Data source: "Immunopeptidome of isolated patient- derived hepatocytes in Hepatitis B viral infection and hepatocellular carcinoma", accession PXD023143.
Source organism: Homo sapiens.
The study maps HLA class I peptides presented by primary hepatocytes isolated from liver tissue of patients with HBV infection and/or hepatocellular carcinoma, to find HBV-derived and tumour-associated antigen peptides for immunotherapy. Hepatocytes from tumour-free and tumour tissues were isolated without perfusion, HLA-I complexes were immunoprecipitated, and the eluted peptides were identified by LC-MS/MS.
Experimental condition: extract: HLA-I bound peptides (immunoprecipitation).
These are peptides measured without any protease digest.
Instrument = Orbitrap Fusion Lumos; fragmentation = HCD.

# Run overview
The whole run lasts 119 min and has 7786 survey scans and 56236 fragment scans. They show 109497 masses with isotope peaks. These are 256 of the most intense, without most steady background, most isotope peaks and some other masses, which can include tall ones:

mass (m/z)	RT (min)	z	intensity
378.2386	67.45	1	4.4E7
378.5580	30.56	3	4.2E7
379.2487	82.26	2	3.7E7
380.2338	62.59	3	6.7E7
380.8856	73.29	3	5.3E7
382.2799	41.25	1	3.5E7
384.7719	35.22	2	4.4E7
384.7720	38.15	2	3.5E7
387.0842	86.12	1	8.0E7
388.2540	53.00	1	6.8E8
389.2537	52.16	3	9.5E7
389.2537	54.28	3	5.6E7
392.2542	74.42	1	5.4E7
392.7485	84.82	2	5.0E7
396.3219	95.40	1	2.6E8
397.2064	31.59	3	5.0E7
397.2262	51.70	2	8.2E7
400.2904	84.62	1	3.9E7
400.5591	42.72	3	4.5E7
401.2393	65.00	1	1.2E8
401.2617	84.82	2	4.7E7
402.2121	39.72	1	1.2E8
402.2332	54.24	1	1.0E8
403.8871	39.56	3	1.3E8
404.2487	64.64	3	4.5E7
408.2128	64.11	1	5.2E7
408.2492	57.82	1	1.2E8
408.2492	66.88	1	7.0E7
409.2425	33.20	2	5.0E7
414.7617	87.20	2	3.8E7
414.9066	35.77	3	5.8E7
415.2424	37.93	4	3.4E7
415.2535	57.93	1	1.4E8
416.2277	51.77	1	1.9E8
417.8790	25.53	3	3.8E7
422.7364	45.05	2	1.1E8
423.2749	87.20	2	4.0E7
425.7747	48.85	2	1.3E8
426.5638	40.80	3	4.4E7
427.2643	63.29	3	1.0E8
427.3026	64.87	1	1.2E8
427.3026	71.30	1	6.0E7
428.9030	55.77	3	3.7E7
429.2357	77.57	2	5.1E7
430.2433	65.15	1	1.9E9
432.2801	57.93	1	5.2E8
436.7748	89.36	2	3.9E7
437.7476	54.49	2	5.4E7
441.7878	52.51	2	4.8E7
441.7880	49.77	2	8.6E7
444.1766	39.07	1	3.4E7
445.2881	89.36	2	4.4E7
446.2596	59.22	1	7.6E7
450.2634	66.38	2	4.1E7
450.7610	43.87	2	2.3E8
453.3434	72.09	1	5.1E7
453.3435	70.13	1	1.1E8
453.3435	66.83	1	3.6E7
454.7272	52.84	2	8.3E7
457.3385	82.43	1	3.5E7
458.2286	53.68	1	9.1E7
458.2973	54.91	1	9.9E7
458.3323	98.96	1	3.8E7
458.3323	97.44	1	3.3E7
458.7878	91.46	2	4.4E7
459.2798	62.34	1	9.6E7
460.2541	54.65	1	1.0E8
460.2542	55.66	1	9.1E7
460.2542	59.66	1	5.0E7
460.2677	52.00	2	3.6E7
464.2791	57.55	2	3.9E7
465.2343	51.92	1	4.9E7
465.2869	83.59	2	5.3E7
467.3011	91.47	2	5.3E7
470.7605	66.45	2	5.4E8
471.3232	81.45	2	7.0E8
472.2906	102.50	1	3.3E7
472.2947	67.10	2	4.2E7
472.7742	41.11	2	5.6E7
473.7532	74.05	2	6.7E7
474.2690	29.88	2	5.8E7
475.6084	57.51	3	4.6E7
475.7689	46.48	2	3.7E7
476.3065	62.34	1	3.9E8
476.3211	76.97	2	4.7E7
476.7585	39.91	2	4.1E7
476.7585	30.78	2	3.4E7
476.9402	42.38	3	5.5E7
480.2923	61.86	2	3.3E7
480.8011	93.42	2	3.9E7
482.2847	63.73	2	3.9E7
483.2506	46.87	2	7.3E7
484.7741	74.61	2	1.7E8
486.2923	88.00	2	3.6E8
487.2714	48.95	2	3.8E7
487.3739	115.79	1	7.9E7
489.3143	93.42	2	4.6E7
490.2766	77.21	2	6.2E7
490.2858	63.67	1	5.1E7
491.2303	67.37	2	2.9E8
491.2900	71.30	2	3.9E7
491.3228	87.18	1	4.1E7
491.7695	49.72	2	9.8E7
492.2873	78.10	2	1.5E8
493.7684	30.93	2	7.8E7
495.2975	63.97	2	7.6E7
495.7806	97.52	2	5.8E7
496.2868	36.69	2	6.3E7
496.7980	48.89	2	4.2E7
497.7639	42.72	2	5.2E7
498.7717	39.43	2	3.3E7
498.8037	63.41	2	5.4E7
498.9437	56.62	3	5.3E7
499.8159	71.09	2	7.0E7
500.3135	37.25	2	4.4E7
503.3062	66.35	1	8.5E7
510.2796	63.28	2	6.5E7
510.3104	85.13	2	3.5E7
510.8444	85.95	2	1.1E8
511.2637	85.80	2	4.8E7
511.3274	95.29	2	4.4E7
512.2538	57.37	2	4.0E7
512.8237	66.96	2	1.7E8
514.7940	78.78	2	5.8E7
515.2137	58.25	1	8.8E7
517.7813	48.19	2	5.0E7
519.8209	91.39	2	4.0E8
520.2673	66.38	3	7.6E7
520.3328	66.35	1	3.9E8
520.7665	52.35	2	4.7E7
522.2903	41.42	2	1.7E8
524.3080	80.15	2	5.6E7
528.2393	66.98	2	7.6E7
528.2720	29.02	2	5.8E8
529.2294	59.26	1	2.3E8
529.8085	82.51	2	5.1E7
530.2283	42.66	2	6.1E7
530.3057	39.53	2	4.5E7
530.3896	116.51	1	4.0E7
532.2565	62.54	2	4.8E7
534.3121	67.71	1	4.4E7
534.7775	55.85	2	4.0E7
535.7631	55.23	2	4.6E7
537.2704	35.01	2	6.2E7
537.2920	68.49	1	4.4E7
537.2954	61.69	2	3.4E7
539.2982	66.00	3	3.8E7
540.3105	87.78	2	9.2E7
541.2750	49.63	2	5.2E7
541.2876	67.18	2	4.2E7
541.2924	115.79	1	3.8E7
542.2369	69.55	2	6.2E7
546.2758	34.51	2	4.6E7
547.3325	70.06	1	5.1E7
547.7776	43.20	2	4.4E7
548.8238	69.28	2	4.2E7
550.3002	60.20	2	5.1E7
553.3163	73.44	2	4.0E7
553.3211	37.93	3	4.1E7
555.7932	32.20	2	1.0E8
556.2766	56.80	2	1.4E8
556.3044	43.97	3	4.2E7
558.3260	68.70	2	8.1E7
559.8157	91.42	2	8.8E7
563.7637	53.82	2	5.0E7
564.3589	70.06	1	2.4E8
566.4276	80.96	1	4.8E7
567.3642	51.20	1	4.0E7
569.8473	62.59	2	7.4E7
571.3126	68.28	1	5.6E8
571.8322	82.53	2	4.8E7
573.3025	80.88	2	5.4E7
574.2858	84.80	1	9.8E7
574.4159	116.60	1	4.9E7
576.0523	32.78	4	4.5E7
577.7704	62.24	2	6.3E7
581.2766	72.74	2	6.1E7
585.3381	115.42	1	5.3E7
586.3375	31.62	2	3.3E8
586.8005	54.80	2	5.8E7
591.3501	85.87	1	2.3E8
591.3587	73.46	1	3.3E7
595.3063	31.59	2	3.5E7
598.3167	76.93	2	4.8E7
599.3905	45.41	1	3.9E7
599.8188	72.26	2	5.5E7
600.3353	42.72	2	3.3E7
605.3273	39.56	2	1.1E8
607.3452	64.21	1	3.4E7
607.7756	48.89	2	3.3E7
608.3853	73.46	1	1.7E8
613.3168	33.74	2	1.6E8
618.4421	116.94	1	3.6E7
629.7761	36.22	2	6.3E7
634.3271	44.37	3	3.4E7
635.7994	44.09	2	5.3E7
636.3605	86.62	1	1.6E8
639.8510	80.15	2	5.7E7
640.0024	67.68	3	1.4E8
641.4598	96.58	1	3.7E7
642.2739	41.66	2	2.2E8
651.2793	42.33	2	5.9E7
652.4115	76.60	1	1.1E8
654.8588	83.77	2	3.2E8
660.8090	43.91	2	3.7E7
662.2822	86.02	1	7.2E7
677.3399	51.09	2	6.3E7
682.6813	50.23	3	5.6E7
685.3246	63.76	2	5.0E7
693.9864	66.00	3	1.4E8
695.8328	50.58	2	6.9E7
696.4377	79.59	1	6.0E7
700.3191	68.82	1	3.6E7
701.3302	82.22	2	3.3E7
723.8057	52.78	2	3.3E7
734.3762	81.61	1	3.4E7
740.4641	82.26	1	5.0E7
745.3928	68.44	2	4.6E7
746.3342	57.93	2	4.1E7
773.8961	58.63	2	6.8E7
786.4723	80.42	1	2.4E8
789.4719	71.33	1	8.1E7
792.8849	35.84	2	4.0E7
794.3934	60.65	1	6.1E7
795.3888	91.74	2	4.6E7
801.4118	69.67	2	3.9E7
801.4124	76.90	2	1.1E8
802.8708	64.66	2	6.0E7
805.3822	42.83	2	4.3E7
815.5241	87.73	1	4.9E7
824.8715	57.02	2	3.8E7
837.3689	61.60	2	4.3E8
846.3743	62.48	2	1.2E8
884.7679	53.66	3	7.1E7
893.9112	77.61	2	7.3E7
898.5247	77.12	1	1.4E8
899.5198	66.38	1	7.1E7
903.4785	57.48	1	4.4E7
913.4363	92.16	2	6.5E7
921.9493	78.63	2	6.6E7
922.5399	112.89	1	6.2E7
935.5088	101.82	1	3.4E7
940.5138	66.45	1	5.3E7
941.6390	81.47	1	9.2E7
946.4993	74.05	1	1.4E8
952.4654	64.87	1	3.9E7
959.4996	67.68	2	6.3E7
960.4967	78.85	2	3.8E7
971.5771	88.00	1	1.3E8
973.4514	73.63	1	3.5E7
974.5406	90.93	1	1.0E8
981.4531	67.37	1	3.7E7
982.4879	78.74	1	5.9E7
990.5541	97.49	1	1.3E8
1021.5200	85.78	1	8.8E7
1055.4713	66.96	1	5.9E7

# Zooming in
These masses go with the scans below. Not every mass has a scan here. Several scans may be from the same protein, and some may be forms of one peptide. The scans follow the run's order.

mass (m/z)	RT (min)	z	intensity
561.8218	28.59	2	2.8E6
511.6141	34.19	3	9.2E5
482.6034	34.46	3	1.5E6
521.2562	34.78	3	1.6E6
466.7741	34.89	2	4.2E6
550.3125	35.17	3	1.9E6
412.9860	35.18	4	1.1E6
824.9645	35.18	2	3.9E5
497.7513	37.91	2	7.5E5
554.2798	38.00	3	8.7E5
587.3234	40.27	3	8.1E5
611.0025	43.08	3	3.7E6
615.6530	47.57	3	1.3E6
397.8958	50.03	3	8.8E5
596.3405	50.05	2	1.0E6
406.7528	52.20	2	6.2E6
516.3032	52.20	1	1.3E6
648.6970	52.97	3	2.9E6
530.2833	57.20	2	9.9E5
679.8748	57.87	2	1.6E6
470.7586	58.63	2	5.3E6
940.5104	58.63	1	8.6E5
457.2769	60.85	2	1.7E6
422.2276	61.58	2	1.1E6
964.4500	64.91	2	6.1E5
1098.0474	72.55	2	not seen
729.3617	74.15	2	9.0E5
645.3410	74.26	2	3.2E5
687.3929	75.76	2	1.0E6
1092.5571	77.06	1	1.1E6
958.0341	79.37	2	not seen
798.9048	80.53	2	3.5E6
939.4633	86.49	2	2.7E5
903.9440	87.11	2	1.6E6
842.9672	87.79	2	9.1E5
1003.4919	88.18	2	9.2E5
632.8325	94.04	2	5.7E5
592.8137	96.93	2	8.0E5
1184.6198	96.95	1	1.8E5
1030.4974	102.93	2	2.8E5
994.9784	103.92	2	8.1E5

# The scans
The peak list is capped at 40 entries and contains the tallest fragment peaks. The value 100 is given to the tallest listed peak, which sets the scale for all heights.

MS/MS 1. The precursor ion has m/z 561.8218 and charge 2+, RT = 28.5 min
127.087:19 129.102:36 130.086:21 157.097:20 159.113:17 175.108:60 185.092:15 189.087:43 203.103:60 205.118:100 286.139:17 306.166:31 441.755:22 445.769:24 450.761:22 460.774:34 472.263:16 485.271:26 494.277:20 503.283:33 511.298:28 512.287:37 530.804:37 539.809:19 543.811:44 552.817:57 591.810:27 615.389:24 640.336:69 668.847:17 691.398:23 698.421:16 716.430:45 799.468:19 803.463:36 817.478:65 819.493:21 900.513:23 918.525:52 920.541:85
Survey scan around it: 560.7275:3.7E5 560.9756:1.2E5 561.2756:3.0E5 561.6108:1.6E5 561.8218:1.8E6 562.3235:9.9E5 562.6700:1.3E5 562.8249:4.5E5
Rank 1: TTTKKGSITSV - very high
From: ATP synthase F(1) complex subunit beta, mitochondrial (ATP5F1B, P06576)
Peak identities:
175.108 → a2
185.092 → b2-H2O
189.087 → TS internal
203.103 → b2
205.118 → y2
286.139 → b3-H2O
306.166 → y3
450.761 → b9-H2O++
460.774 → y9++
494.277 → b10-H2O++
503.283 → b10++
511.298 → y10++
552.817 → precursor-H2O++
691.398 → y7
799.468 → b8-H2O
817.478 → b8
819.493 → y8
900.513 → b9-H2O
918.525 → b9
920.541 → y9

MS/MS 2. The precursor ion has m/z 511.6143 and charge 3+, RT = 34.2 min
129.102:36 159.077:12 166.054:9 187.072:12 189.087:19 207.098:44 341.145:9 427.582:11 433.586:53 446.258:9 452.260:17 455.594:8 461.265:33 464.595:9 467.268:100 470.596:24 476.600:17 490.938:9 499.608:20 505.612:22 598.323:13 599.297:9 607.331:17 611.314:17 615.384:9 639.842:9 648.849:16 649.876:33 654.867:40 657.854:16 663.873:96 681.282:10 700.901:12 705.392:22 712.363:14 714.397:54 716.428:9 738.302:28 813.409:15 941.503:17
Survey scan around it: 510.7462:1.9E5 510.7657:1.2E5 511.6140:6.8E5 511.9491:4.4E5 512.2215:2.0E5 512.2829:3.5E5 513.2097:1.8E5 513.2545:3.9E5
Rank 1: [Gln->pyro-Glu]-QERITTTKKGSITS - very high
From: ATP synthase F(1) complex subunit beta, mitochondrial (ATP5F1B, P06576)
Peak identities:
189.087 → y2-H2O
207.098 → y2
505.612 → precursor-H2O+++
598.323 → b11-H2O++
607.331 → b11++
611.314 → b5
654.867 → b12-H2O++
663.873 → b12++
705.392 → b13-H2O++
712.363 → b6
714.397 → b13++
813.409 → b7
941.503 → b8

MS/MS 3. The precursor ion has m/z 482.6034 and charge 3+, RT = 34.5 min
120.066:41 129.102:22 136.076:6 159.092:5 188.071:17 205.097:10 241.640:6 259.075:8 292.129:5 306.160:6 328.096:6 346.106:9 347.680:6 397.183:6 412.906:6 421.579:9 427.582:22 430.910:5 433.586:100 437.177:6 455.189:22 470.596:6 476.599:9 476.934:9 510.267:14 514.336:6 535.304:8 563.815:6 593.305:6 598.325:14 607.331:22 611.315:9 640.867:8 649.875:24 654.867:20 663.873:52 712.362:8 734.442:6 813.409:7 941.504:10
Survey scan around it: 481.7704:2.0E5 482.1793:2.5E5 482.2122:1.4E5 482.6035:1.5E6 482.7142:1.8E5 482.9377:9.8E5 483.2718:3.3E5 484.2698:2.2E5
Compared with scan 2, the neutral mass is about 87.03 Da lighter. The peaks in common include that scan's b5, b6, b7, b8, b11++ and b12++. Shifted by that mass: scan 2's y2 to 120.066 (y1 here).
Rank 1: [Gln->pyro-Glu]-QERITTTKKGSIT - very high
From: ATP synthase F(1) complex subunit beta, mitochondrial (ATP5F1B, P06576)
Peak identities:
120.066 → y1
306.160 → b5++
347.680 → b6-H2O++
397.183 → b3
476.599 → precursor-H2O+++
476.934 → precursor-H2O+++ M+1
510.267 → b4
535.304 → b9++
563.815 → b10++
593.305 → b5-H2O
598.325 → b11-H2O++
607.331 → b11++
611.315 → b5
654.867 → b12-H2O++
663.873 → b12++
712.362 → b6
734.442 → y7
813.409 → b7
941.504 → b8

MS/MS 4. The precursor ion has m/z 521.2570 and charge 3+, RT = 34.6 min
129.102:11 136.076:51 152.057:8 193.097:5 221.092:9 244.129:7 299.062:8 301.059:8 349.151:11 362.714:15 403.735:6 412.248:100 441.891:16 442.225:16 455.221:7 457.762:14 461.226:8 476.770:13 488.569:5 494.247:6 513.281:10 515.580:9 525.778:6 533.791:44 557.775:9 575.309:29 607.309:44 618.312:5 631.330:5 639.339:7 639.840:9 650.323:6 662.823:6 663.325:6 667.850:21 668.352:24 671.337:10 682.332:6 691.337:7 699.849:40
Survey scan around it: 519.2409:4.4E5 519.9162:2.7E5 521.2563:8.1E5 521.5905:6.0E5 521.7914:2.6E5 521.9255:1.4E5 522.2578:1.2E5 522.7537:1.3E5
Rank 1: YGQM[Oxidation]NEPPGARARV - high
From: ATP synthase F(1) complex subunit beta, mitochondrial (ATP5F1B, P06576)
Peak identities:
136.076 → immonium Y
193.097 → a2
221.092 → b2
349.151 → b3
403.735 → y8-NH3++
412.248 → y8++
476.770 → y9++
515.580 → precursor-NH3+++
533.791 → y10++
575.309 → y11-CH4SO++
607.309 → y11++
639.339 → y12-CH4SO++
639.840 → y12-CH4SO++ M+1
662.823 → y12-NH3++
663.325 → y12-NH3++ M+1
667.850 → y13-CH4SO++
668.352 → y13-CH4SO++ M+1
671.337 → y12++
691.337 → y13-NH3++
699.849 → y13++

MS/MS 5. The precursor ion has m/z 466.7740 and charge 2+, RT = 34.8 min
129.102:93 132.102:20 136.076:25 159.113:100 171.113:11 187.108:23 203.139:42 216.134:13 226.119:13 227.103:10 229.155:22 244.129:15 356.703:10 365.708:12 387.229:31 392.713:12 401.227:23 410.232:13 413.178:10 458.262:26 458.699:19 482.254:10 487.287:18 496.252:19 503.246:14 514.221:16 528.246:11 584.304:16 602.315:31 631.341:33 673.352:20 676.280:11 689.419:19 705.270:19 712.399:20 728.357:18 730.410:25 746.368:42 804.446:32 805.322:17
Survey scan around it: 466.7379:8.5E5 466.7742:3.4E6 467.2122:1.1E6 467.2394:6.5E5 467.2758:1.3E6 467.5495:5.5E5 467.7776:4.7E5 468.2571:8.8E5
Rank 1: KDATSKVAL - high
From: ATP synthase F(1) complex subunit beta, mitochondrial (ATP5F1B, P06576)
Peak identities:
132.102 → y1
203.139 → y2
216.134 → a2
226.119 → b2-H2O
227.103 → b2-NH3
244.129 → b2
356.703 → b7-H2O++
365.708 → b7++
392.713 → b8-NH3++
401.227 → b8++
458.262 → precursor-NH3++
503.246 → b5
631.341 → b6
689.419 → y7
712.399 → b7-H2O
730.410 → b7
804.446 → y8

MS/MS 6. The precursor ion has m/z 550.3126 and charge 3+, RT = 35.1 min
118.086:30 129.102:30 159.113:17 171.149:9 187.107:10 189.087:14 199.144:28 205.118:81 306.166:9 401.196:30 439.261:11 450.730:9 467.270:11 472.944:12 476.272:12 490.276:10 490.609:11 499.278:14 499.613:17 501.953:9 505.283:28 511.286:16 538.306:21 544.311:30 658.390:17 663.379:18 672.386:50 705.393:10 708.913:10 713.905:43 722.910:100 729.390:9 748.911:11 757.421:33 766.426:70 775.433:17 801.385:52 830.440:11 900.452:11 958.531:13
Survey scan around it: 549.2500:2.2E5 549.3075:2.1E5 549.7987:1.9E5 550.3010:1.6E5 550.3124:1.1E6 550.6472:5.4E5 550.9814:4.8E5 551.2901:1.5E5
Relative to scan 1, the neutral mass is about 526.29 Da heavier. Shared peaks include that scan's y2 and y3. Moved by the same mass, divided by the ion's charge: scan 1's b2 to 729.390 (b6 here), b10++ to 766.426 (b14++ here).
Rank 1: QERITTTKKGSITSV - high
From: ATP synthase F(1) complex subunit beta, mitochondrial (ATP5F1B, P06576)
Peak identities:
118.086 → y1
187.107 → y2-H2O
189.087 → TS internal
205.118 → y2
306.166 → y3
544.311 → precursor-H2O+++
663.379 → b12-H2O++
672.386 → b12++
713.905 → b13-H2O++
722.910 → b13++
729.390 → b6
757.421 → b14-H2O++
766.426 → b14++
830.440 → b7
958.531 → b8

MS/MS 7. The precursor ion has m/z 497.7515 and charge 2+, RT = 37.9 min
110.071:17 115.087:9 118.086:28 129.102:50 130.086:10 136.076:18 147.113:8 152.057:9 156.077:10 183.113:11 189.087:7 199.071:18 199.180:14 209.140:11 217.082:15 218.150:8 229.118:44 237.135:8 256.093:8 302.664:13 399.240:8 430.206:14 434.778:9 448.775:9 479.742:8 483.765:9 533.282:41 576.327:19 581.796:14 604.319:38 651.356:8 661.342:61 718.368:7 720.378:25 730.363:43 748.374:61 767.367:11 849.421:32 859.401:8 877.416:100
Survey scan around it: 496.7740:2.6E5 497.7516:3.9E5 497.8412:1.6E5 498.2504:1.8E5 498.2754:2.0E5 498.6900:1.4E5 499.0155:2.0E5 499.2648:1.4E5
Rank 1: RFTQAGSEV - very high
From: ATP synthase F(1) complex subunit beta, mitochondrial (ATP5F1B, P06576)
Peak identities:
118.086 → y1
189.087 → SE-CO internal
199.071 → SE-H2O internal
217.082 → SE internal
229.118 → y2-H2O
302.664 → b5++
430.206 → b8-H2O++
533.282 → b4
576.327 → a5
604.319 → b5
661.342 → b6
720.378 → a7
730.363 → b7-H2O
748.374 → b7
849.421 → a8
859.401 → b8-H2O
877.416 → b8

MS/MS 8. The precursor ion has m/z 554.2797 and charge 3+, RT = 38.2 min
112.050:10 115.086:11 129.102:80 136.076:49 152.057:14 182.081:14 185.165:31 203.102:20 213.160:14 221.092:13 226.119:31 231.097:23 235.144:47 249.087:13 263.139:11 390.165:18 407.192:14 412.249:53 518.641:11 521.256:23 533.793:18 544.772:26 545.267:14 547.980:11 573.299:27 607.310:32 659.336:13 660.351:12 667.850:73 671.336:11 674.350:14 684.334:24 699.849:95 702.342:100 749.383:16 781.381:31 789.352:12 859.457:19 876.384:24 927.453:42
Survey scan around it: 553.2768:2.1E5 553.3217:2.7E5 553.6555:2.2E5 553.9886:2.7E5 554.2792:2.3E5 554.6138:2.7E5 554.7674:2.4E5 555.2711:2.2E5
Against scan 4, this peptide measures about 99.07 Da heavier. The peaks in common include that scan's y8++, y10++, y11++, y12++ and y13++.
Rank 1: VYGQM[Oxidation]NEPPGARARV - high
From: ATP synthase F(1) complex subunit beta, mitochondrial (ATP5F1B, P06576)
Peak identities:
136.076 → immonium Y
226.119 → PGA internal
235.144 → a2
263.139 → b2
412.249 → y8++
521.256 → y14+++
533.793 → y10++
607.310 → y11++
667.850 → y13-CH4SO++
671.336 → y12++
699.849 → y13++
749.383 → y14-CH4SO++
781.381 → y14++

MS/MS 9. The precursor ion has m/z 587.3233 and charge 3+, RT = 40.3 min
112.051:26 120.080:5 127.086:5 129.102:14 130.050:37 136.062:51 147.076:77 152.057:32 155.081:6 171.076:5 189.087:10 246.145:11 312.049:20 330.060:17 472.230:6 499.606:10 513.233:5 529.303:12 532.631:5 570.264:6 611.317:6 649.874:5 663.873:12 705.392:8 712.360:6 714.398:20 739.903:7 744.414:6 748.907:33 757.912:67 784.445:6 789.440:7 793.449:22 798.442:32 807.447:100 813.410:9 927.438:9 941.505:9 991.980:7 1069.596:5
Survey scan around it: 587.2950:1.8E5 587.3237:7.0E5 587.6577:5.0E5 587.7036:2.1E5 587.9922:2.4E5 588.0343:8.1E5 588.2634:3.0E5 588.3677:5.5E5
Against scan 2, this peptide measures about 227.13 Da heavier. Recurring here: that scan's b5, b6, b7, b8, b12++ and b13++.
Rank 1: [Gln->pyro-Glu]-QERITTTKKGSITSVQ - very high
From: ATP synthase F(1) complex subunit beta, mitochondrial (ATP5F1B, P06576)
Peak identities:
130.050 → y1-NH3
147.076 → y1
171.076 → TS-H2O internal
189.087 → TS internal
246.145 → y2
529.303 → y5-H2O
611.317 → b5
663.873 → b12++
705.392 → b13-H2O++
712.360 → b6
714.398 → b13++
748.907 → b14-H2O++
757.912 → b14++
798.442 → b15-H2O++
807.447 → b15++
813.410 → b7
941.505 → b8
1069.596 → b9

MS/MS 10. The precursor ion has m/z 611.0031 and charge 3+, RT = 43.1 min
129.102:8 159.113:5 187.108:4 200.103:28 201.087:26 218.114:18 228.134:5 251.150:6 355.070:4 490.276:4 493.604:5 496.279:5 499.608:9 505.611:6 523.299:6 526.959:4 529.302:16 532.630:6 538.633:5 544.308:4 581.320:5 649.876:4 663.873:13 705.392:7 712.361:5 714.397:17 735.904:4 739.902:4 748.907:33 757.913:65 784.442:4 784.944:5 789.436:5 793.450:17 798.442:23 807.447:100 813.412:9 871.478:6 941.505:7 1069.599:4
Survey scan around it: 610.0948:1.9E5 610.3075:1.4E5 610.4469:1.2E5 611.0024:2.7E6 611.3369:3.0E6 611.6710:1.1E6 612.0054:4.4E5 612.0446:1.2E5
Relative to scan 9, the neutral mass is about 71.04 Da heavier. Shared peaks include scan 9's b6, b7, b8, b9, b12++, b13++, b14++ and b15++. Moved by the same mass: that scan's y1 to 218.114 (y2 here).
Rank 1: [Gln->pyro-Glu]-QERITTTKKGSITSVQA - very high
From: ATP synthase F(1) complex subunit beta, mitochondrial (ATP5F1B, P06576)
Peak identities:
159.113 → SV-CO internal
187.108 → SV internal
200.103 → y2-H2O
201.087 → y2-NH3
218.114 → y2
228.134 → VQ internal
663.873 → b12++
705.392 → b13-H2O++
712.361 → b6
714.397 → b13++
748.907 → b14-H2O++
757.913 → b14++
798.442 → b15-H2O++
807.447 → b15++
813.412 → b7
871.478 → b16++
941.505 → b8
1069.599 → b9

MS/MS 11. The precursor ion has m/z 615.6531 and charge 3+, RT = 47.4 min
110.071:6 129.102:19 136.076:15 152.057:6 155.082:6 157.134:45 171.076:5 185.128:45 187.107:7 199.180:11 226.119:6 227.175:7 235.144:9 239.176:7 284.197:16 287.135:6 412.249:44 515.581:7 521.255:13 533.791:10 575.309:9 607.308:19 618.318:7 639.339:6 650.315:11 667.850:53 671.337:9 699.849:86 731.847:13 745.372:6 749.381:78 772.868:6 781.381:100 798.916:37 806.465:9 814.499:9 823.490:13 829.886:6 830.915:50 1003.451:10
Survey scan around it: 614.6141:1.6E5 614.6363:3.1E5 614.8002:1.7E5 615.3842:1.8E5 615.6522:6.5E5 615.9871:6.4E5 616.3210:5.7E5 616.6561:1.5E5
Against scan 8, the neutral mass is about 184.12 Da heavier. Recurring here: that scan's y8++, y10++, y11++, y12++, y13++, y14++ and y14+++.
Rank 1: ALVYGQM[Oxidation]NEPPGARARV - high
From: ATP synthase F(1) complex subunit beta, mitochondrial (ATP5F1B, P06576)
Peak identities:
136.076 → immonium Y
155.082 → PG internal
157.134 → a2
185.128 → b2
226.119 → PGA internal
284.197 → b3
412.249 → y8++
521.255 → y14+++
533.791 → y10++
575.309 → y11-CH4SO++
607.308 → y11++
639.339 → y12-CH4SO++
667.850 → y13-CH4SO++
671.337 → y12++
699.849 → y13++
749.381 → y14-CH4SO++
772.868 → y14-NH3++
781.381 → y14++
798.916 → y15-CH4SO++
806.465 → y8-NH3
823.490 → y8
830.915 → y15++

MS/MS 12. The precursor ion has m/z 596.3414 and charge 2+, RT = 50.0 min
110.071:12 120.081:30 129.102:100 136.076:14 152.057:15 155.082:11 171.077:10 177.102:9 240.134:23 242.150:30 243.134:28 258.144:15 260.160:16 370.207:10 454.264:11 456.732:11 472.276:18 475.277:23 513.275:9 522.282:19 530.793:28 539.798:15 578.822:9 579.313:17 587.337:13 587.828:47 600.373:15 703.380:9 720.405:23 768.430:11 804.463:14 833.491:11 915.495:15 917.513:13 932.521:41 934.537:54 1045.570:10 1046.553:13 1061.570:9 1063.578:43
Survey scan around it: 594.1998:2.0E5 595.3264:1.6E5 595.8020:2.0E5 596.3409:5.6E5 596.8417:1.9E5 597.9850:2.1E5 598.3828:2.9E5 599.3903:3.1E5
Rank 1: KETIKGFQQI - very high
From: ATP synthase F(1) complex subunit beta, mitochondrial (ATP5F1B, P06576)
Peak identities:
120.081 → immonium F
240.134 → b2-H2O
242.150 → y2-H2O
243.134 → y2-NH3
258.144 → b2
260.160 → y2
370.207 → y3-H2O
454.264 → b4-H2O
472.276 → b4
522.282 → b9-NH3++
530.793 → b9++
587.337 → precursor-H2O++
587.828 → precursor-NH3++
600.373 → b5
703.380 → y6-NH3
720.405 → y6
804.463 → b7
833.491 → y7
915.495 → b8-NH3
917.513 → y8-NH3
932.521 → b8
934.537 → y8
1045.570 → y9-H2O
1046.553 → y9-NH3
1063.578 → y9

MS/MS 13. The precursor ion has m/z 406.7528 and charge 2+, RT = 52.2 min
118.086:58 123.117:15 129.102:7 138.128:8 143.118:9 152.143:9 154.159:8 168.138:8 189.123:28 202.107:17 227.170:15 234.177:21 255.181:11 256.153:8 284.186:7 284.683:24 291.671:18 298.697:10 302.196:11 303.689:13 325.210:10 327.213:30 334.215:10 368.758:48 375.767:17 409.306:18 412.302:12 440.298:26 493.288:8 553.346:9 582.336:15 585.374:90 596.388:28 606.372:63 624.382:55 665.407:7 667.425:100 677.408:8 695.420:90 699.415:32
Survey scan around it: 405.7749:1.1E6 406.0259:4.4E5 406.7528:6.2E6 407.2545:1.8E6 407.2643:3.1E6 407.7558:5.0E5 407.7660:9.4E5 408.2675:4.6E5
Rank 1: LGRIPSAV - very high
From: ATP synthase F(1) complex subunit beta, mitochondrial (ATP5F1B, P06576)
Peak identities:
118.086 → y1
143.118 → a2
189.123 → y2
303.689 → b6-H2O++
327.213 → b3
412.302 → a4
440.298 → b4
596.388 → a6
606.372 → b6-H2O
624.382 → b6
667.425 → a7
677.408 → b7-H2O
695.420 → b7
699.415 → y7

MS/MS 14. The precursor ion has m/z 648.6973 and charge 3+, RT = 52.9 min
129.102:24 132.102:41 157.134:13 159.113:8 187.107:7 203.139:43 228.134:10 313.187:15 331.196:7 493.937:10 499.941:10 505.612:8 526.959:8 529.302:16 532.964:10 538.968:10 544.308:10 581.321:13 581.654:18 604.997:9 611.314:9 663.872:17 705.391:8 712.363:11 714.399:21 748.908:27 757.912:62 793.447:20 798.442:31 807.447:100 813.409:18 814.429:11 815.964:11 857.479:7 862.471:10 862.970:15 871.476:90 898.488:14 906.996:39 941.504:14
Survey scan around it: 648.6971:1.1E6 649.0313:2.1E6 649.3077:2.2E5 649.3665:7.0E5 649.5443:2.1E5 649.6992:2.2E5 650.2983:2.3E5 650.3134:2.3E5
Compared with scan 10, the neutral mass is about 113.08 Da heavier. Recurring here: scan 10's b6, b7, b8, b12++, b13++, b14++, b15++ and b16++. Moved by the same mass: scan 10's y2 to 331.196 (y3 here).
Rank 1: [Gln->pyro-Glu]-QERITTTKKGSITSVQAI - very high
From: ATP synthase F(1) complex subunit beta, mitochondrial (ATP5F1B, P06576)
Peak identities:
132.102 → y1
159.113 → SV-CO internal
187.107 → SV internal
203.139 → y2
228.134 → VQ internal
313.187 → y3-H2O
331.196 → y3
611.314 → b5
663.872 → b12++
705.391 → b13-H2O++
712.363 → b6
714.399 → b13++
748.908 → b14-H2O++
757.912 → b14++
798.442 → b15-H2O++
807.447 → b15++
813.409 → b7
857.479 → y9-H2O
862.471 → b16-H2O++
862.970 → b16-NH3++
871.476 → b16++
898.488 → b17-NH3++
906.996 → b17++
941.504 → b8

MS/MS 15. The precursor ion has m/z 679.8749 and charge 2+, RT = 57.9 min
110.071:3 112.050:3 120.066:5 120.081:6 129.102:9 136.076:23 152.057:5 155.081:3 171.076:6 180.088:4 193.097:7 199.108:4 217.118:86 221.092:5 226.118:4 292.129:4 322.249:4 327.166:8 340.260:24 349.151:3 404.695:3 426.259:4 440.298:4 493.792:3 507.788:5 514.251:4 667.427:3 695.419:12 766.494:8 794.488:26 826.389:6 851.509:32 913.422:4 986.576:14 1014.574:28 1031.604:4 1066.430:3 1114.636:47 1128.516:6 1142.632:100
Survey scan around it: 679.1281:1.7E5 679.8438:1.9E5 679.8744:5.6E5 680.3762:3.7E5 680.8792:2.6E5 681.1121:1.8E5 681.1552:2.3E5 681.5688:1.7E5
Rank 1: LGRIPSAVGYQPT - very high
From: ATP synthase F(1) complex subunit beta, mitochondrial (ATP5F1B, P06576)
Peak identities:
120.066 → y1
136.076 → immonium Y
193.097 → GY-CO internal
199.108 → y2-H2O
217.118 → y2
221.092 → GY internal
226.118 → QP internal
292.129 → YQ internal
327.166 → y3-H2O
349.151 → GYQ internal
426.259 → b9++
440.298 → b4
507.788 → b10++
667.427 → a7
695.419 → b7
766.494 → a8
794.488 → b8
851.509 → b9
986.576 → a10
1014.574 → b10
1114.636 → a11
1142.632 → b11

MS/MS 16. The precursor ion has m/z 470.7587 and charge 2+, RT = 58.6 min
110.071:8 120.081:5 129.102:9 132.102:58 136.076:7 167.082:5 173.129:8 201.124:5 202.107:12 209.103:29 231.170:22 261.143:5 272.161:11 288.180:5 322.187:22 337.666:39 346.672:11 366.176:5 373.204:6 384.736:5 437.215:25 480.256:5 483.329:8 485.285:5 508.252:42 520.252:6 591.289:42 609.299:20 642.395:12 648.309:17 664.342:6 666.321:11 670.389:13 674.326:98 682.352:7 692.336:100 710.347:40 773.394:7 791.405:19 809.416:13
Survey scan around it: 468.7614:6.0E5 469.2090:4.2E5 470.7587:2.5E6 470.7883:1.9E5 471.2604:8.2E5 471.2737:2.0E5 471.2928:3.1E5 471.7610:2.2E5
Rank 1: AHLDATTVL - very high
From: ATP synthase F(1) complex subunit beta, mitochondrial (ATP5F1B, P06576)
Peak identities:
110.071 → immonium H
132.102 → y1
173.129 → TV-CO internal
201.124 → TV internal
209.103 → b2
231.170 → y2
322.187 → b3
346.672 → b7-H2O++
366.176 → HLD internal
437.215 → b4
480.256 → a5
508.252 → b5
591.289 → b6-H2O
609.299 → b6
682.352 → a7
692.336 → b7-H2O
710.347 → b7
791.405 → b8-H2O
809.416 → b8

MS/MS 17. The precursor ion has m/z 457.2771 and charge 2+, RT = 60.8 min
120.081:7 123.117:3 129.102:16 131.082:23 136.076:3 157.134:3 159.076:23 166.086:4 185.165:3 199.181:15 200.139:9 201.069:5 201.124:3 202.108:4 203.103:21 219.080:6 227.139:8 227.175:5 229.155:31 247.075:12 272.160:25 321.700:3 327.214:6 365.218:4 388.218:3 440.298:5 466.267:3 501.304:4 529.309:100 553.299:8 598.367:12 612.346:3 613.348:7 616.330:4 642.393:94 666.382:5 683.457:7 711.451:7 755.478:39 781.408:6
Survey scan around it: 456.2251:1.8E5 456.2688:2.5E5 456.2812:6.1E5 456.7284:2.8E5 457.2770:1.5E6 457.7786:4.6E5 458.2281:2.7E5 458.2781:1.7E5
Rank 1: SALLGRIPS - very high
From: ATP synthase F(1) complex subunit beta, mitochondrial (ATP5F1B, P06576)
Peak identities:
131.082 → a2
159.076 → b2
199.181 → LL-CO internal
203.103 → y2
227.175 → LL internal
272.160 → b3
321.700 → y6++
327.214 → LGR internal
440.298 → LLGR internal
529.309 → y5
598.367 → b6
642.393 → y6
683.457 → a7
711.451 → b7
755.478 → y7

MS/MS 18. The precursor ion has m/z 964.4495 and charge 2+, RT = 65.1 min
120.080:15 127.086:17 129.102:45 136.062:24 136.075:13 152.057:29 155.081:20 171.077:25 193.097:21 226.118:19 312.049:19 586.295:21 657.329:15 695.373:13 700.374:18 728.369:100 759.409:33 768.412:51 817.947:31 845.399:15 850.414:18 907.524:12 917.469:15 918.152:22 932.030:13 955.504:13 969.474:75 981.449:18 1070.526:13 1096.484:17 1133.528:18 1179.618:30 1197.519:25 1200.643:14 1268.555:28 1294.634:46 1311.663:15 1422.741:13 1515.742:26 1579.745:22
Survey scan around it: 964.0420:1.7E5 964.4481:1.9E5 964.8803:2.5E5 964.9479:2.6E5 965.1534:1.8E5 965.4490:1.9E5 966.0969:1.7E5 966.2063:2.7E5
Rank 1: GYQPTLATDMGTM[Oxidation]QERI - high
From: ATP synthase F(1) complex subunit beta, mitochondrial (ATP5F1B, P06576)
Peak identities:
136.075 → immonium Y
193.097 → a2
845.399 → y15-H2O++
850.414 → y7
981.449 → y8
1096.484 → y9
1133.528 → y10-CH4SO
1197.519 → y10
1268.555 → y11
1515.742 → y14-CH4SO
1579.745 → y14
Likely interfering peptide: RVSQDAAPGSPLDKLVSST (2+), giving b5 586.295, b6 657.329, b7 728.369, b10 969.474, b12 1179.618, y12 1200.643, b13 1294.634, b14 1422.741

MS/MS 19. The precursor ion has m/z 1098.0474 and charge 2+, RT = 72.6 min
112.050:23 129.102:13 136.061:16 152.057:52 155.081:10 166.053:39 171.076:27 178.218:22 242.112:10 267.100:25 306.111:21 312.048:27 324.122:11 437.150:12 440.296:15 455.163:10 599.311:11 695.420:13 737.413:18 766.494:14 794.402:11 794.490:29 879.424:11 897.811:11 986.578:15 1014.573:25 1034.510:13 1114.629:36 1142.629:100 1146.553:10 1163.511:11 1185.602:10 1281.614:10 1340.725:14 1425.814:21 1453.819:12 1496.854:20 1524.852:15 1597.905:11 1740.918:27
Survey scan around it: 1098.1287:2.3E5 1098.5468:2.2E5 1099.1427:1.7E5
Relative to scan 15, the neutral mass is about 836.34 Da heavier. The peaks in common include scan 15's b4, b7, b8, b10 and b11.
Rank 1: LGRIPSAVGYQPTLATDMGTM[Oxidation] - very high
From: ATP synthase F(1) complex subunit beta, mitochondrial (ATP5F1B, P06576)
Peak identities:
166.053 → y1
267.100 → y2
306.111 → y3-H2O
324.122 → y3
437.150 → y4-H2O
440.296 → b4
455.163 → y4
695.420 → b7
766.494 → a8
794.490 → b8
986.578 → a10
1014.573 → b10
1114.629 → a11
1142.629 → b11
1163.511 → y11-H2O
1340.725 → b13
1425.814 → a14
1453.819 → b14
1496.854 → a15
1524.852 → b15
1740.918 → b17

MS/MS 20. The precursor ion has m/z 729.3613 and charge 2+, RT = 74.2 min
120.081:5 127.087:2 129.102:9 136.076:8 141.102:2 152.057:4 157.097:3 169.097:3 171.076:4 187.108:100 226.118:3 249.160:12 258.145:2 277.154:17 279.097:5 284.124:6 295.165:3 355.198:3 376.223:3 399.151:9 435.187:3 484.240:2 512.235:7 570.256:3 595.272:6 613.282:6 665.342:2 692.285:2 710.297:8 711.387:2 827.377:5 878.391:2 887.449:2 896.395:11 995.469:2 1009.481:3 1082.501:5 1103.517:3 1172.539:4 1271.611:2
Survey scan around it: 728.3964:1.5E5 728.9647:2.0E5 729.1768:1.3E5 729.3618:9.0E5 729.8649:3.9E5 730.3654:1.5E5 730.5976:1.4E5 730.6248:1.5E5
Rank 1: IYVPADDLTDPAPA - high
From: ATP synthase F(1) complex subunit beta, mitochondrial (ATP5F1B, P06576)
Peak identities:
136.076 → immonium Y
169.097 → y2-H2O
187.108 → y2
249.160 → a2
258.145 → y3
277.154 → b2
284.124 → PAD internal
355.198 → y4
376.223 → b3
399.151 → PADD internal
512.235 → PADDL internal
613.282 → PADDLT internal
887.449 → b8
896.395 → y9-H2O
1082.501 → y11
1103.517 → b10
1271.611 → b12

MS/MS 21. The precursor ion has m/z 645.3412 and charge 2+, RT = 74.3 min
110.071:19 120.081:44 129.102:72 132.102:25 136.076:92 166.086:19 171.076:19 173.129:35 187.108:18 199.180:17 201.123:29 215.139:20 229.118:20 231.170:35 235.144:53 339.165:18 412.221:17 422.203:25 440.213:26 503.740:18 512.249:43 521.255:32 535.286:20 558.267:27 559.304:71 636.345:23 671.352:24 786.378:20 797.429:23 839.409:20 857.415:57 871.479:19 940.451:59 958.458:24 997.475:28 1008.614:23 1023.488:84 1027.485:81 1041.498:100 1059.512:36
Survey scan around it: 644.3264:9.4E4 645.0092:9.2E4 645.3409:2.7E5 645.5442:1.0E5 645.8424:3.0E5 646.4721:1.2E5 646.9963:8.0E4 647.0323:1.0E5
Relative to scan 16, this peptide measures about 349.16 Da heavier. The peaks in common include scan 16's y1 and y2. Moved by the same mass: scan 16's b2 to 558.267 (b5 here), b3 to 671.352 (b6 here), b4 to 786.378 (b7 here), b5 to 857.415 (b8 here), b6 to 958.458 (b9 here).
Rank 1: TTFAHLDATTVL - very high
From: ATP synthase F(1) complex subunit beta, mitochondrial (ATP5F1B, P06576)
Peak identities:
110.071 → immonium H
120.081 → immonium F
132.102 → y1
231.170 → y2
521.255 → b10-H2O++
535.286 → y10-H2O++
558.267 → b5
671.352 → b6
786.378 → b7
839.409 → b8-H2O
857.415 → b8
940.451 → b9-H2O
958.458 → b9
1041.498 → b10-H2O
1059.512 → b10

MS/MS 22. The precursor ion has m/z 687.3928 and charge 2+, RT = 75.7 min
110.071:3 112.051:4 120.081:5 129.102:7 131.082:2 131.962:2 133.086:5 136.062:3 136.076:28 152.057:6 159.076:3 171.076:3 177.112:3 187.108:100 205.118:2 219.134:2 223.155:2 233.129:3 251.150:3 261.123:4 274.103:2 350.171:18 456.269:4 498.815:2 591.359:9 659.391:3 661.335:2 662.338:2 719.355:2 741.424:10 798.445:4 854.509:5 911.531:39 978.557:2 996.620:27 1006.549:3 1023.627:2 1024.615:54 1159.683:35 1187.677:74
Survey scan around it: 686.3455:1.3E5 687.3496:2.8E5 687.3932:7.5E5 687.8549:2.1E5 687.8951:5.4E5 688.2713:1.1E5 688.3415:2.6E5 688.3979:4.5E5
Rank 1: LSRAIAELGIYPA - high
From: ATP synthase F(1) complex subunit beta, mitochondrial (ATP5F1B, P06576)
Peak identities:
136.076 → immonium Y
187.108 → y2
233.129 → YP-CO internal
261.123 → YP internal
350.171 → y3
456.269 → b9++
741.424 → b7
854.509 → b8
911.531 → b9
996.620 → a10
1024.615 → b10
1159.683 → a11
1187.677 → b11

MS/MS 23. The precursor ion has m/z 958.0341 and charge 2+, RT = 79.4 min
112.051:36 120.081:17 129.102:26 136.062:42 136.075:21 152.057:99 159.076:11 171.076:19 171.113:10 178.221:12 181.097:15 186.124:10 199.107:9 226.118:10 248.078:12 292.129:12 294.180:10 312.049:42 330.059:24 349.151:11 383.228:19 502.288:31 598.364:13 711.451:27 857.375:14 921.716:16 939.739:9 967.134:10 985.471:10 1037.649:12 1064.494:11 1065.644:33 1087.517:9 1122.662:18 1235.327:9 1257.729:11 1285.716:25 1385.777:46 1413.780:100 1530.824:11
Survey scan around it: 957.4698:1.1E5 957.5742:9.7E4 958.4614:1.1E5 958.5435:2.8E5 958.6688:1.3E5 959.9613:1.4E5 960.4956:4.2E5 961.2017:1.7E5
Relative to scan 17, the neutral mass is about 1001.51 Da heavier. Recurring here: scan 17's b2, b6 and b7. Shifted by that mass: scan 17's y5 to 1530.824 (y15 here).
Rank 1: SALLGRIPSAVGYQPTLAT - high
From: ATP synthase F(1) complex subunit beta, mitochondrial (ATP5F1B, P06576)
Peak identities:
136.075 → immonium Y
159.076 → b2
349.151 → GYQ internal
383.228 → PTLA internal
502.288 → y5
598.364 → b6
711.451 → b7
1037.649 → a11
1065.644 → b11
1122.662 → b12
1257.729 → a13
1285.716 → b13
1413.780 → b14
1530.824 → y15

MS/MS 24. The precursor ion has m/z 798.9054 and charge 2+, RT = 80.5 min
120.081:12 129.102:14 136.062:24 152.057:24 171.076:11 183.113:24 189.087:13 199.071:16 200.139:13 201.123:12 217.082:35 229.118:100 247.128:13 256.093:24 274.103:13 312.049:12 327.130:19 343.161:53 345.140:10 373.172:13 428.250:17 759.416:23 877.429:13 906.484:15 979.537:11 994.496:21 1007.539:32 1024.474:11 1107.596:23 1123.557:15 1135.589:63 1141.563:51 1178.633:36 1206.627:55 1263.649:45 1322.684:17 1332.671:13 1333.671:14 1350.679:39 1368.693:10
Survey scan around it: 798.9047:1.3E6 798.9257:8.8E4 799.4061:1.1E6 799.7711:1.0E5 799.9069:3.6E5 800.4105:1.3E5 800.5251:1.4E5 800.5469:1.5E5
Relative to scan 7, this peptide measures about 602.31 Da heavier. Moved by the same mass: that scan's b4 to 1135.589 (b9 here), b5 to 1206.627 (b10 here), b6 to 1263.649 (b11 here), b7 to 1350.679 (b12 here).
Rank 1: IDNIFRFTQAGSEV - very high
From: ATP synthase F(1) complex subunit beta, mitochondrial (ATP5F1B, P06576)
Peak identities:
120.081 → immonium F
189.087 → SE-CO internal
199.071 → SE-H2O internal
201.123 → a2
217.082 → SE internal
229.118 → b2
247.128 → y2
256.093 → GSE-H2O internal
274.103 → GSE internal
343.161 → b3
345.140 → AGSE internal
373.172 → y4-H2O
759.416 → b6
906.484 → b7
979.537 → a8
994.496 → y9
1007.539 → b8
1107.596 → a9
1123.557 → y10-H2O
1135.589 → b9
1141.563 → y10
1178.633 → a10
1206.627 → b10
1263.649 → b11
1322.684 → a12
1332.671 → b12-H2O
1333.671 → b12-H2O M+1
1350.679 → b12
1368.693 → y12

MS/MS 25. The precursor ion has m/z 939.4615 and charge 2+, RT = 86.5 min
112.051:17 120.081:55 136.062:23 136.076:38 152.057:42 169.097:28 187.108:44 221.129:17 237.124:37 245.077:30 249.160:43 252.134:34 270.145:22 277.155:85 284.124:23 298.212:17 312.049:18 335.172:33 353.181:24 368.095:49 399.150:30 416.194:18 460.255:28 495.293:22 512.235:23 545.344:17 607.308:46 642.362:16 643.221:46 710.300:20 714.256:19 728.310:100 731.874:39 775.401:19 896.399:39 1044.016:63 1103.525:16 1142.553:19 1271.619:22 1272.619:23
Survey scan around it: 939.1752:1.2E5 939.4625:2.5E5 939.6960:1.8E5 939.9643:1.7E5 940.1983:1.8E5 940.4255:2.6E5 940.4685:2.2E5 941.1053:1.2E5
Compared with scan 20, this peptide measures about 420.20 Da heavier. Recurring here: that scan's b2, b10 and b12. Shifted by that mass: scan 20's y2 to 607.308 (y6 here), y4 to 775.401 (y8 here).
Rank 1: IYVPADDLTDPAPATTFA - low
From: ATP synthase F(1) complex subunit beta, mitochondrial (ATP5F1B, P06576), if the peptide is right
Peak identities:
120.081 → immonium F
136.076 → immonium Y
237.124 → y2
249.160 → a2
252.134 → PAT-H2O internal
270.145 → PAT internal
277.155 → b2
284.124 → PAD internal
399.150 → PADD internal
512.235 → PADDL internal
607.308 → y6
775.401 → y8
1103.525 → b10
1271.619 → b12
1272.619 → b12 M+1

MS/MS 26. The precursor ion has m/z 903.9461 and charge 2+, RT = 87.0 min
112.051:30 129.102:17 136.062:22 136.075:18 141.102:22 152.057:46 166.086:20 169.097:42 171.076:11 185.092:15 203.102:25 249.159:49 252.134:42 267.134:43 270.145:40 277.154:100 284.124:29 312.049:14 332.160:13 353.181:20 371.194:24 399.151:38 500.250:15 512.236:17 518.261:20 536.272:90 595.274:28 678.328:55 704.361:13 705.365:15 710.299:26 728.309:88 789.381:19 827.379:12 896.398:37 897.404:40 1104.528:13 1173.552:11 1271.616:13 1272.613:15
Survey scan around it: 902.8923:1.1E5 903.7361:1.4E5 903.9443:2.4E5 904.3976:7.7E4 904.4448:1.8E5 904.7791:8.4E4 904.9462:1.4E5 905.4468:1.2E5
Compared with scan 20, the neutral mass is about 349.17 Da heavier. Shared peaks include scan 20's b2 and b12. Shifted by that mass: that scan's y2 to 536.272 (y5 here), y4 to 704.361 (y7 here).
Rank 1: IYVPADDLTDPAPATTF - high
From: ATP synthase F(1) complex subunit beta, mitochondrial (ATP5F1B, P06576)
Peak identities:
136.075 → immonium Y
166.086 → y1
249.159 → a2
252.134 → PAT-H2O internal
267.134 → y2
270.145 → PAT internal
277.154 → b2
284.124 → PAD internal
371.194 → PATT internal
399.151 → PADD internal
512.236 → PADDL internal
518.261 → y5-H2O
536.272 → y5
704.361 → y7
1271.616 → b12
1272.613 → b12 M+1

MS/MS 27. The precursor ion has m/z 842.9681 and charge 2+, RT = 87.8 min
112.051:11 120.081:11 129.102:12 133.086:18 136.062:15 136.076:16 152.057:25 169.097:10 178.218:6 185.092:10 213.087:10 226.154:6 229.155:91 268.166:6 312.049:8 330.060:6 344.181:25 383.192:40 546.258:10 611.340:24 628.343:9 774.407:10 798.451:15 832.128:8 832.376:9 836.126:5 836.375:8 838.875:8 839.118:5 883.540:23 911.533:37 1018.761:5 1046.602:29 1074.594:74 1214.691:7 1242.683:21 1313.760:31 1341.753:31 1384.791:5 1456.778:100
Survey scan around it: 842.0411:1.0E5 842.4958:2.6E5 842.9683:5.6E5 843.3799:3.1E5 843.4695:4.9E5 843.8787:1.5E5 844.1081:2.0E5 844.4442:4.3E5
Rank 1: SRAIAELGIYPAVDPL - high
From: ATP synthase F(1) complex subunit beta, mitochondrial (ATP5F1B, P06576)
Peak identities:
136.076 → immonium Y
169.097 → PA internal
185.092 → DP-CO internal
213.087 → DP internal
229.155 → y2
268.166 → PAV internal
344.181 → y3
383.192 → PAVD internal
611.340 → y6
628.343 → b6
774.407 → y7
798.451 → b8
883.540 → a9
911.533 → b9
1046.602 → a10
1074.594 → b10
1214.691 → a12
1242.683 → b12
1313.760 → a13
1341.753 → b13
1456.778 → b14

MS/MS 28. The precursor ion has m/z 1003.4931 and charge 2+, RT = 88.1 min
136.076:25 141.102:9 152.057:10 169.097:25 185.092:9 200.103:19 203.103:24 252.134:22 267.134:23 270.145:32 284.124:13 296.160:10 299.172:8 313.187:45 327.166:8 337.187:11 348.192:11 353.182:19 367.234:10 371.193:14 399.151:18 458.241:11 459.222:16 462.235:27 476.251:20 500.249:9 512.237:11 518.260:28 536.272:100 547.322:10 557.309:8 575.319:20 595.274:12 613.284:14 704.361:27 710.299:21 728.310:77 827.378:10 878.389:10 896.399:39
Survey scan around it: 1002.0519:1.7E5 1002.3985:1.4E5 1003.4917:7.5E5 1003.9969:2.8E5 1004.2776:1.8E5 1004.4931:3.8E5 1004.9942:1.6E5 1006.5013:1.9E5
Compared with scan 26, this peptide measures about 199.09 Da heavier. Recurring here: scan 26's y2, y5 and y7. Moved by the same mass: that scan's b2 to 476.251 (b4 here).
Rank 1: QAIYVPADDLTDPAPATTF - high
From: ATP synthase F(1) complex subunit beta, mitochondrial (ATP5F1B, P06576)
Peak identities:
136.076 → immonium Y
141.102 → PA-CO internal
169.097 → PA internal
185.092 → TT-H2O internal
200.103 → b2
203.103 → TT internal
252.134 → PAT-H2O internal
267.134 → y2
270.145 → PAT internal
284.124 → PAD internal
296.160 → b3-NH3
313.187 → b3
337.187 → PAPA internal
348.192 → AIY internal
371.193 → PATT internal
399.151 → PADD internal
458.241 → b4-H2O
459.222 → b4-NH3
476.251 → b4
512.237 → PADDL internal
518.260 → y5-H2O
536.272 → y5
547.322 → a5
557.309 → b5-H2O
575.319 → b5
613.284 → PADDLT internal
704.361 → y7

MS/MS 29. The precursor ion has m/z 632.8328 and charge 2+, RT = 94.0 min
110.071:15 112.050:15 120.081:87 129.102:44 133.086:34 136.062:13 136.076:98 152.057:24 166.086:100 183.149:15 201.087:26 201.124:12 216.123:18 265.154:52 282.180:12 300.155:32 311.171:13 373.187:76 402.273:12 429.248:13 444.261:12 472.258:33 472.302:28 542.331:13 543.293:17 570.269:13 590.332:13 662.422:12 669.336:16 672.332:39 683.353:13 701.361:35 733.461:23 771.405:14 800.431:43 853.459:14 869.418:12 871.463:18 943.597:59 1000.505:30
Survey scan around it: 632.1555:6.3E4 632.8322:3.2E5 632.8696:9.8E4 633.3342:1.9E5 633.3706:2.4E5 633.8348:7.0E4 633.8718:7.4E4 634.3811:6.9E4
Rank 1: LSQPFQVAEVF - very high
From: ATP synthase F(1) complex subunit beta, mitochondrial (ATP5F1B, P06576)
Peak identities:
120.081 → immonium F
166.086 → y1
201.124 → b2
265.154 → y2
300.155 → VAE internal
311.171 → b3-H2O
373.187 → QPF internal
472.258 → PFQV internal
543.293 → PFQVA internal
672.332 → PFQVAE internal
683.353 → b6-H2O
701.361 → b6
800.431 → b7
853.459 → b8-H2O
871.463 → b8
1000.505 → b9
Likely interfering peptide: TGYPLAFIAAKI (2+), giving y4 402.273, y6 662.422, y7 733.461, y9 943.597

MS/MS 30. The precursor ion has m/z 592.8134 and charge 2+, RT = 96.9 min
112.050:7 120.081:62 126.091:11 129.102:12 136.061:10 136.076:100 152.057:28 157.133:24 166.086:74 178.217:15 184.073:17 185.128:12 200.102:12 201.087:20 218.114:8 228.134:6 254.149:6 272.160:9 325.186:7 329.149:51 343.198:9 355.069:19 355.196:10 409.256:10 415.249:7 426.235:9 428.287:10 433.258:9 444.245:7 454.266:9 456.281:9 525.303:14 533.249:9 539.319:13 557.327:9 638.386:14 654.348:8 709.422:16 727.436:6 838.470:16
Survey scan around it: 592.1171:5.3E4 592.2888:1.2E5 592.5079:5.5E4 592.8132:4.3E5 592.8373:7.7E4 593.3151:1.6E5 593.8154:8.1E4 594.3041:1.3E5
Rank 1: ALTGLTVAEYF - very high
From: ATP synthase F(1) complex subunit beta, mitochondrial (ATP5F1B, P06576)
Peak identities:
120.081 → immonium F
136.076 → immonium Y
157.133 → a2
166.086 → y1
185.128 → b2
201.087 → AE internal
254.149 → LTG-H2O internal
272.160 → LTG internal
325.186 → b4-H2O
329.149 → y2
343.198 → b4
428.287 → a5
456.281 → b5
539.319 → b6-H2O
557.327 → b6
638.386 → b7-H2O
709.422 → b8-H2O
727.436 → b8
838.470 → b9-H2O

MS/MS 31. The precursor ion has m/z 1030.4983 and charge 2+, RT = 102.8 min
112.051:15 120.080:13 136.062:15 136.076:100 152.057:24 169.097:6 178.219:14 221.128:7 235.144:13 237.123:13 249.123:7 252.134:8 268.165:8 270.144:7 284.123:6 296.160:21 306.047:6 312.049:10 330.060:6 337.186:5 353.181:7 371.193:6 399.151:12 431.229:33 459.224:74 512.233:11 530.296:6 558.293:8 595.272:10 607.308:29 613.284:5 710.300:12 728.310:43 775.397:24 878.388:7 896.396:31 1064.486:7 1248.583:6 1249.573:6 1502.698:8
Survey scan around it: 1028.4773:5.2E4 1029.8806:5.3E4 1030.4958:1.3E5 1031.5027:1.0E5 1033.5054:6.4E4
Rank 1: [Gln->pyro-Glu]-QAIYVPADDLTDPAPATTFA - high
From: ATP synthase F(1) complex subunit beta, mitochondrial (ATP5F1B, P06576)
Peak identities:
120.080 → immonium F
136.076 → immonium Y
169.097 → PA internal
221.128 → TF-CO internal
237.123 → y2
249.123 → TF internal
252.134 → PAT-H2O internal
268.165 → a3
270.144 → PAT internal
284.123 → PAD internal
296.160 → b3
337.186 → PAPA internal
371.193 → PATT internal
399.151 → PADD internal
431.229 → a4
459.224 → b4
512.233 → PADDL internal
530.296 → a5
558.293 → b5
607.308 → y6
613.284 → PADDLT internal
775.397 → y8
1502.698 → y15

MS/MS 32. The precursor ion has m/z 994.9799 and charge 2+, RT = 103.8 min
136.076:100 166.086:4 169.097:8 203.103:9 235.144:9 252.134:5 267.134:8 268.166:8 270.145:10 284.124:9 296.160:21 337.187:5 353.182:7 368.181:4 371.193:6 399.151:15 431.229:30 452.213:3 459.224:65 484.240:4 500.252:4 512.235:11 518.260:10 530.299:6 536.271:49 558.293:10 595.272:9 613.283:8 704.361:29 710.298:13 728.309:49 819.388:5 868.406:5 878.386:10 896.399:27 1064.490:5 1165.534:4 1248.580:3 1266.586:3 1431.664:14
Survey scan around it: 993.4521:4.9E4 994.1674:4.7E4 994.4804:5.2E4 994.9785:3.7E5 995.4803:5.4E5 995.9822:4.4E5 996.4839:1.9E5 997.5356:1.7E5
Relative to scan 28, this peptide measures about 17.03 Da lighter. The peaks in common include that scan's y2, y5 and y7. Moved by the same mass: that scan's b3 to 296.160, b4 to 459.224, b5 to 558.293.
Rank 1: [Gln->pyro-Glu]-QAIYVPADDLTDPAPATTF - very high
From: ATP synthase F(1) complex subunit beta, mitochondrial (ATP5F1B, P06576)
Peak identities:
136.076 → immonium Y
166.086 → y1
169.097 → PA internal
203.103 → TT internal
252.134 → PAT-H2O internal
267.134 → y2
268.166 → a3
270.145 → PAT internal
284.124 → PAD internal
296.160 → b3
337.187 → PAPA internal
368.181 → y3
371.193 → PATT internal
399.151 → PADD internal
431.229 → a4
459.224 → b4
512.235 → PADDL internal
518.260 → y5-H2O
530.299 → a5
536.271 → y5
558.293 → b5
613.283 → PADDLT internal
704.361 → y7
819.388 → y8
1431.664 → y14

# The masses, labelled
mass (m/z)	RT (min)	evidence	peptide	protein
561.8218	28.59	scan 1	TTTKKGSITSV	ATP5F1B
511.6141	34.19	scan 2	[Gln->pyro-Glu]-QERITTTKKGSITS	ATP5F1B
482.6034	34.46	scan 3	[Gln->pyro-Glu]-QERITTTKKGSIT	ATP5F1B
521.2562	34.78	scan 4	YGQM[Oxidation]NEPPGARARV	ATP5F1B
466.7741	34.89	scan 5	KDATSKVAL	ATP5F1B
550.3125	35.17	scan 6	QERITTTKKGSITSV	ATP5F1B
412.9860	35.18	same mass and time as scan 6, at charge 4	QERITTTKKGSITSV	ATP5F1B
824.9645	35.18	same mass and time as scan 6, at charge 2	QERITTTKKGSITSV	ATP5F1B
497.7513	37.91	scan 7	RFTQAGSEV	ATP5F1B
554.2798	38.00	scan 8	VYGQM[Oxidation]NEPPGARARV	ATP5F1B
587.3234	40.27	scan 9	[Gln->pyro-Glu]-QERITTTKKGSITSVQ	ATP5F1B
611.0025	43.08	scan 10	[Gln->pyro-Glu]-QERITTTKKGSITSVQA	ATP5F1B
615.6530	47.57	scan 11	ALVYGQM[Oxidation]NEPPGARARV	ATP5F1B
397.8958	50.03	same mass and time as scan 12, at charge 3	KETIKGFQQI	ATP5F1B
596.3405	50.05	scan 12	KETIKGFQQI	ATP5F1B
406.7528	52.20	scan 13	LGRIPSAV	ATP5F1B
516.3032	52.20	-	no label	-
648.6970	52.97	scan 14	[Gln->pyro-Glu]-QERITTTKKGSITSVQAI	ATP5F1B
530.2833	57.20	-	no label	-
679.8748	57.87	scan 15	LGRIPSAVGYQPT	ATP5F1B
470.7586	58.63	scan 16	AHLDATTVL	ATP5F1B
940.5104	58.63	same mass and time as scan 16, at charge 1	AHLDATTVL	ATP5F1B
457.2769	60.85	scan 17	SALLGRIPS	ATP5F1B
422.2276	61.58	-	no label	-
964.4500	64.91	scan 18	GYQPTLATDMGTM[Oxidation]QERI	ATP5F1B
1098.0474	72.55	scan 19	LGRIPSAVGYQPTLATDMGTM[Oxidation]	ATP5F1B
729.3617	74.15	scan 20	IYVPADDLTDPAPA	ATP5F1B
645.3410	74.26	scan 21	TTFAHLDATTVL	ATP5F1B
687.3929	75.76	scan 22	LSRAIAELGIYPA	ATP5F1B
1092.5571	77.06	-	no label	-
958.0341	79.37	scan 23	SALLGRIPSAVGYQPTLAT	ATP5F1B
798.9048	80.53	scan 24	IDNIFRFTQAGSEV	ATP5F1B
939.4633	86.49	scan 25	IYVPADDLTDPAPATTFA (uncertain)	ATP5F1B, if the peptide is right
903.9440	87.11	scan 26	IYVPADDLTDPAPATTF	ATP5F1B
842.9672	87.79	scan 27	SRAIAELGIYPAVDPL	ATP5F1B
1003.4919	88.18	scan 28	QAIYVPADDLTDPAPATTF	ATP5F1B
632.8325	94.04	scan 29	LSQPFQVAEVF	ATP5F1B
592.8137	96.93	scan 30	ALTGLTVAEYF	ATP5F1B
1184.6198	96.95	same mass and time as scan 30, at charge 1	ALTGLTVAEYF	ATP5F1B
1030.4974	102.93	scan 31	[Gln->pyro-Glu]-QAIYVPADDLTDPAPATTFA	ATP5F1B
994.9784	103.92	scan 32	[Gln->pyro-Glu]-QAIYVPADDLTDPAPATTF	ATP5F1B

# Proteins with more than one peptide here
- Scans 1, 2, 3, 4, 5, 6, 7, 8, 9, 10, 11, 12, 13, 14, 15, 16, 17, 18, 19, 20, 21, 22, 23, 24, 26, 27, 28, 29, 30, 31 and 32: 30 peptides of ATP synthase F(1) complex subunit beta, mitochondrial (ATP5F1B, P06576). These scans cover residues 259-293, 305-401, 464-474 and 485-494 of its 529 residues. Scan 25 may belong here too.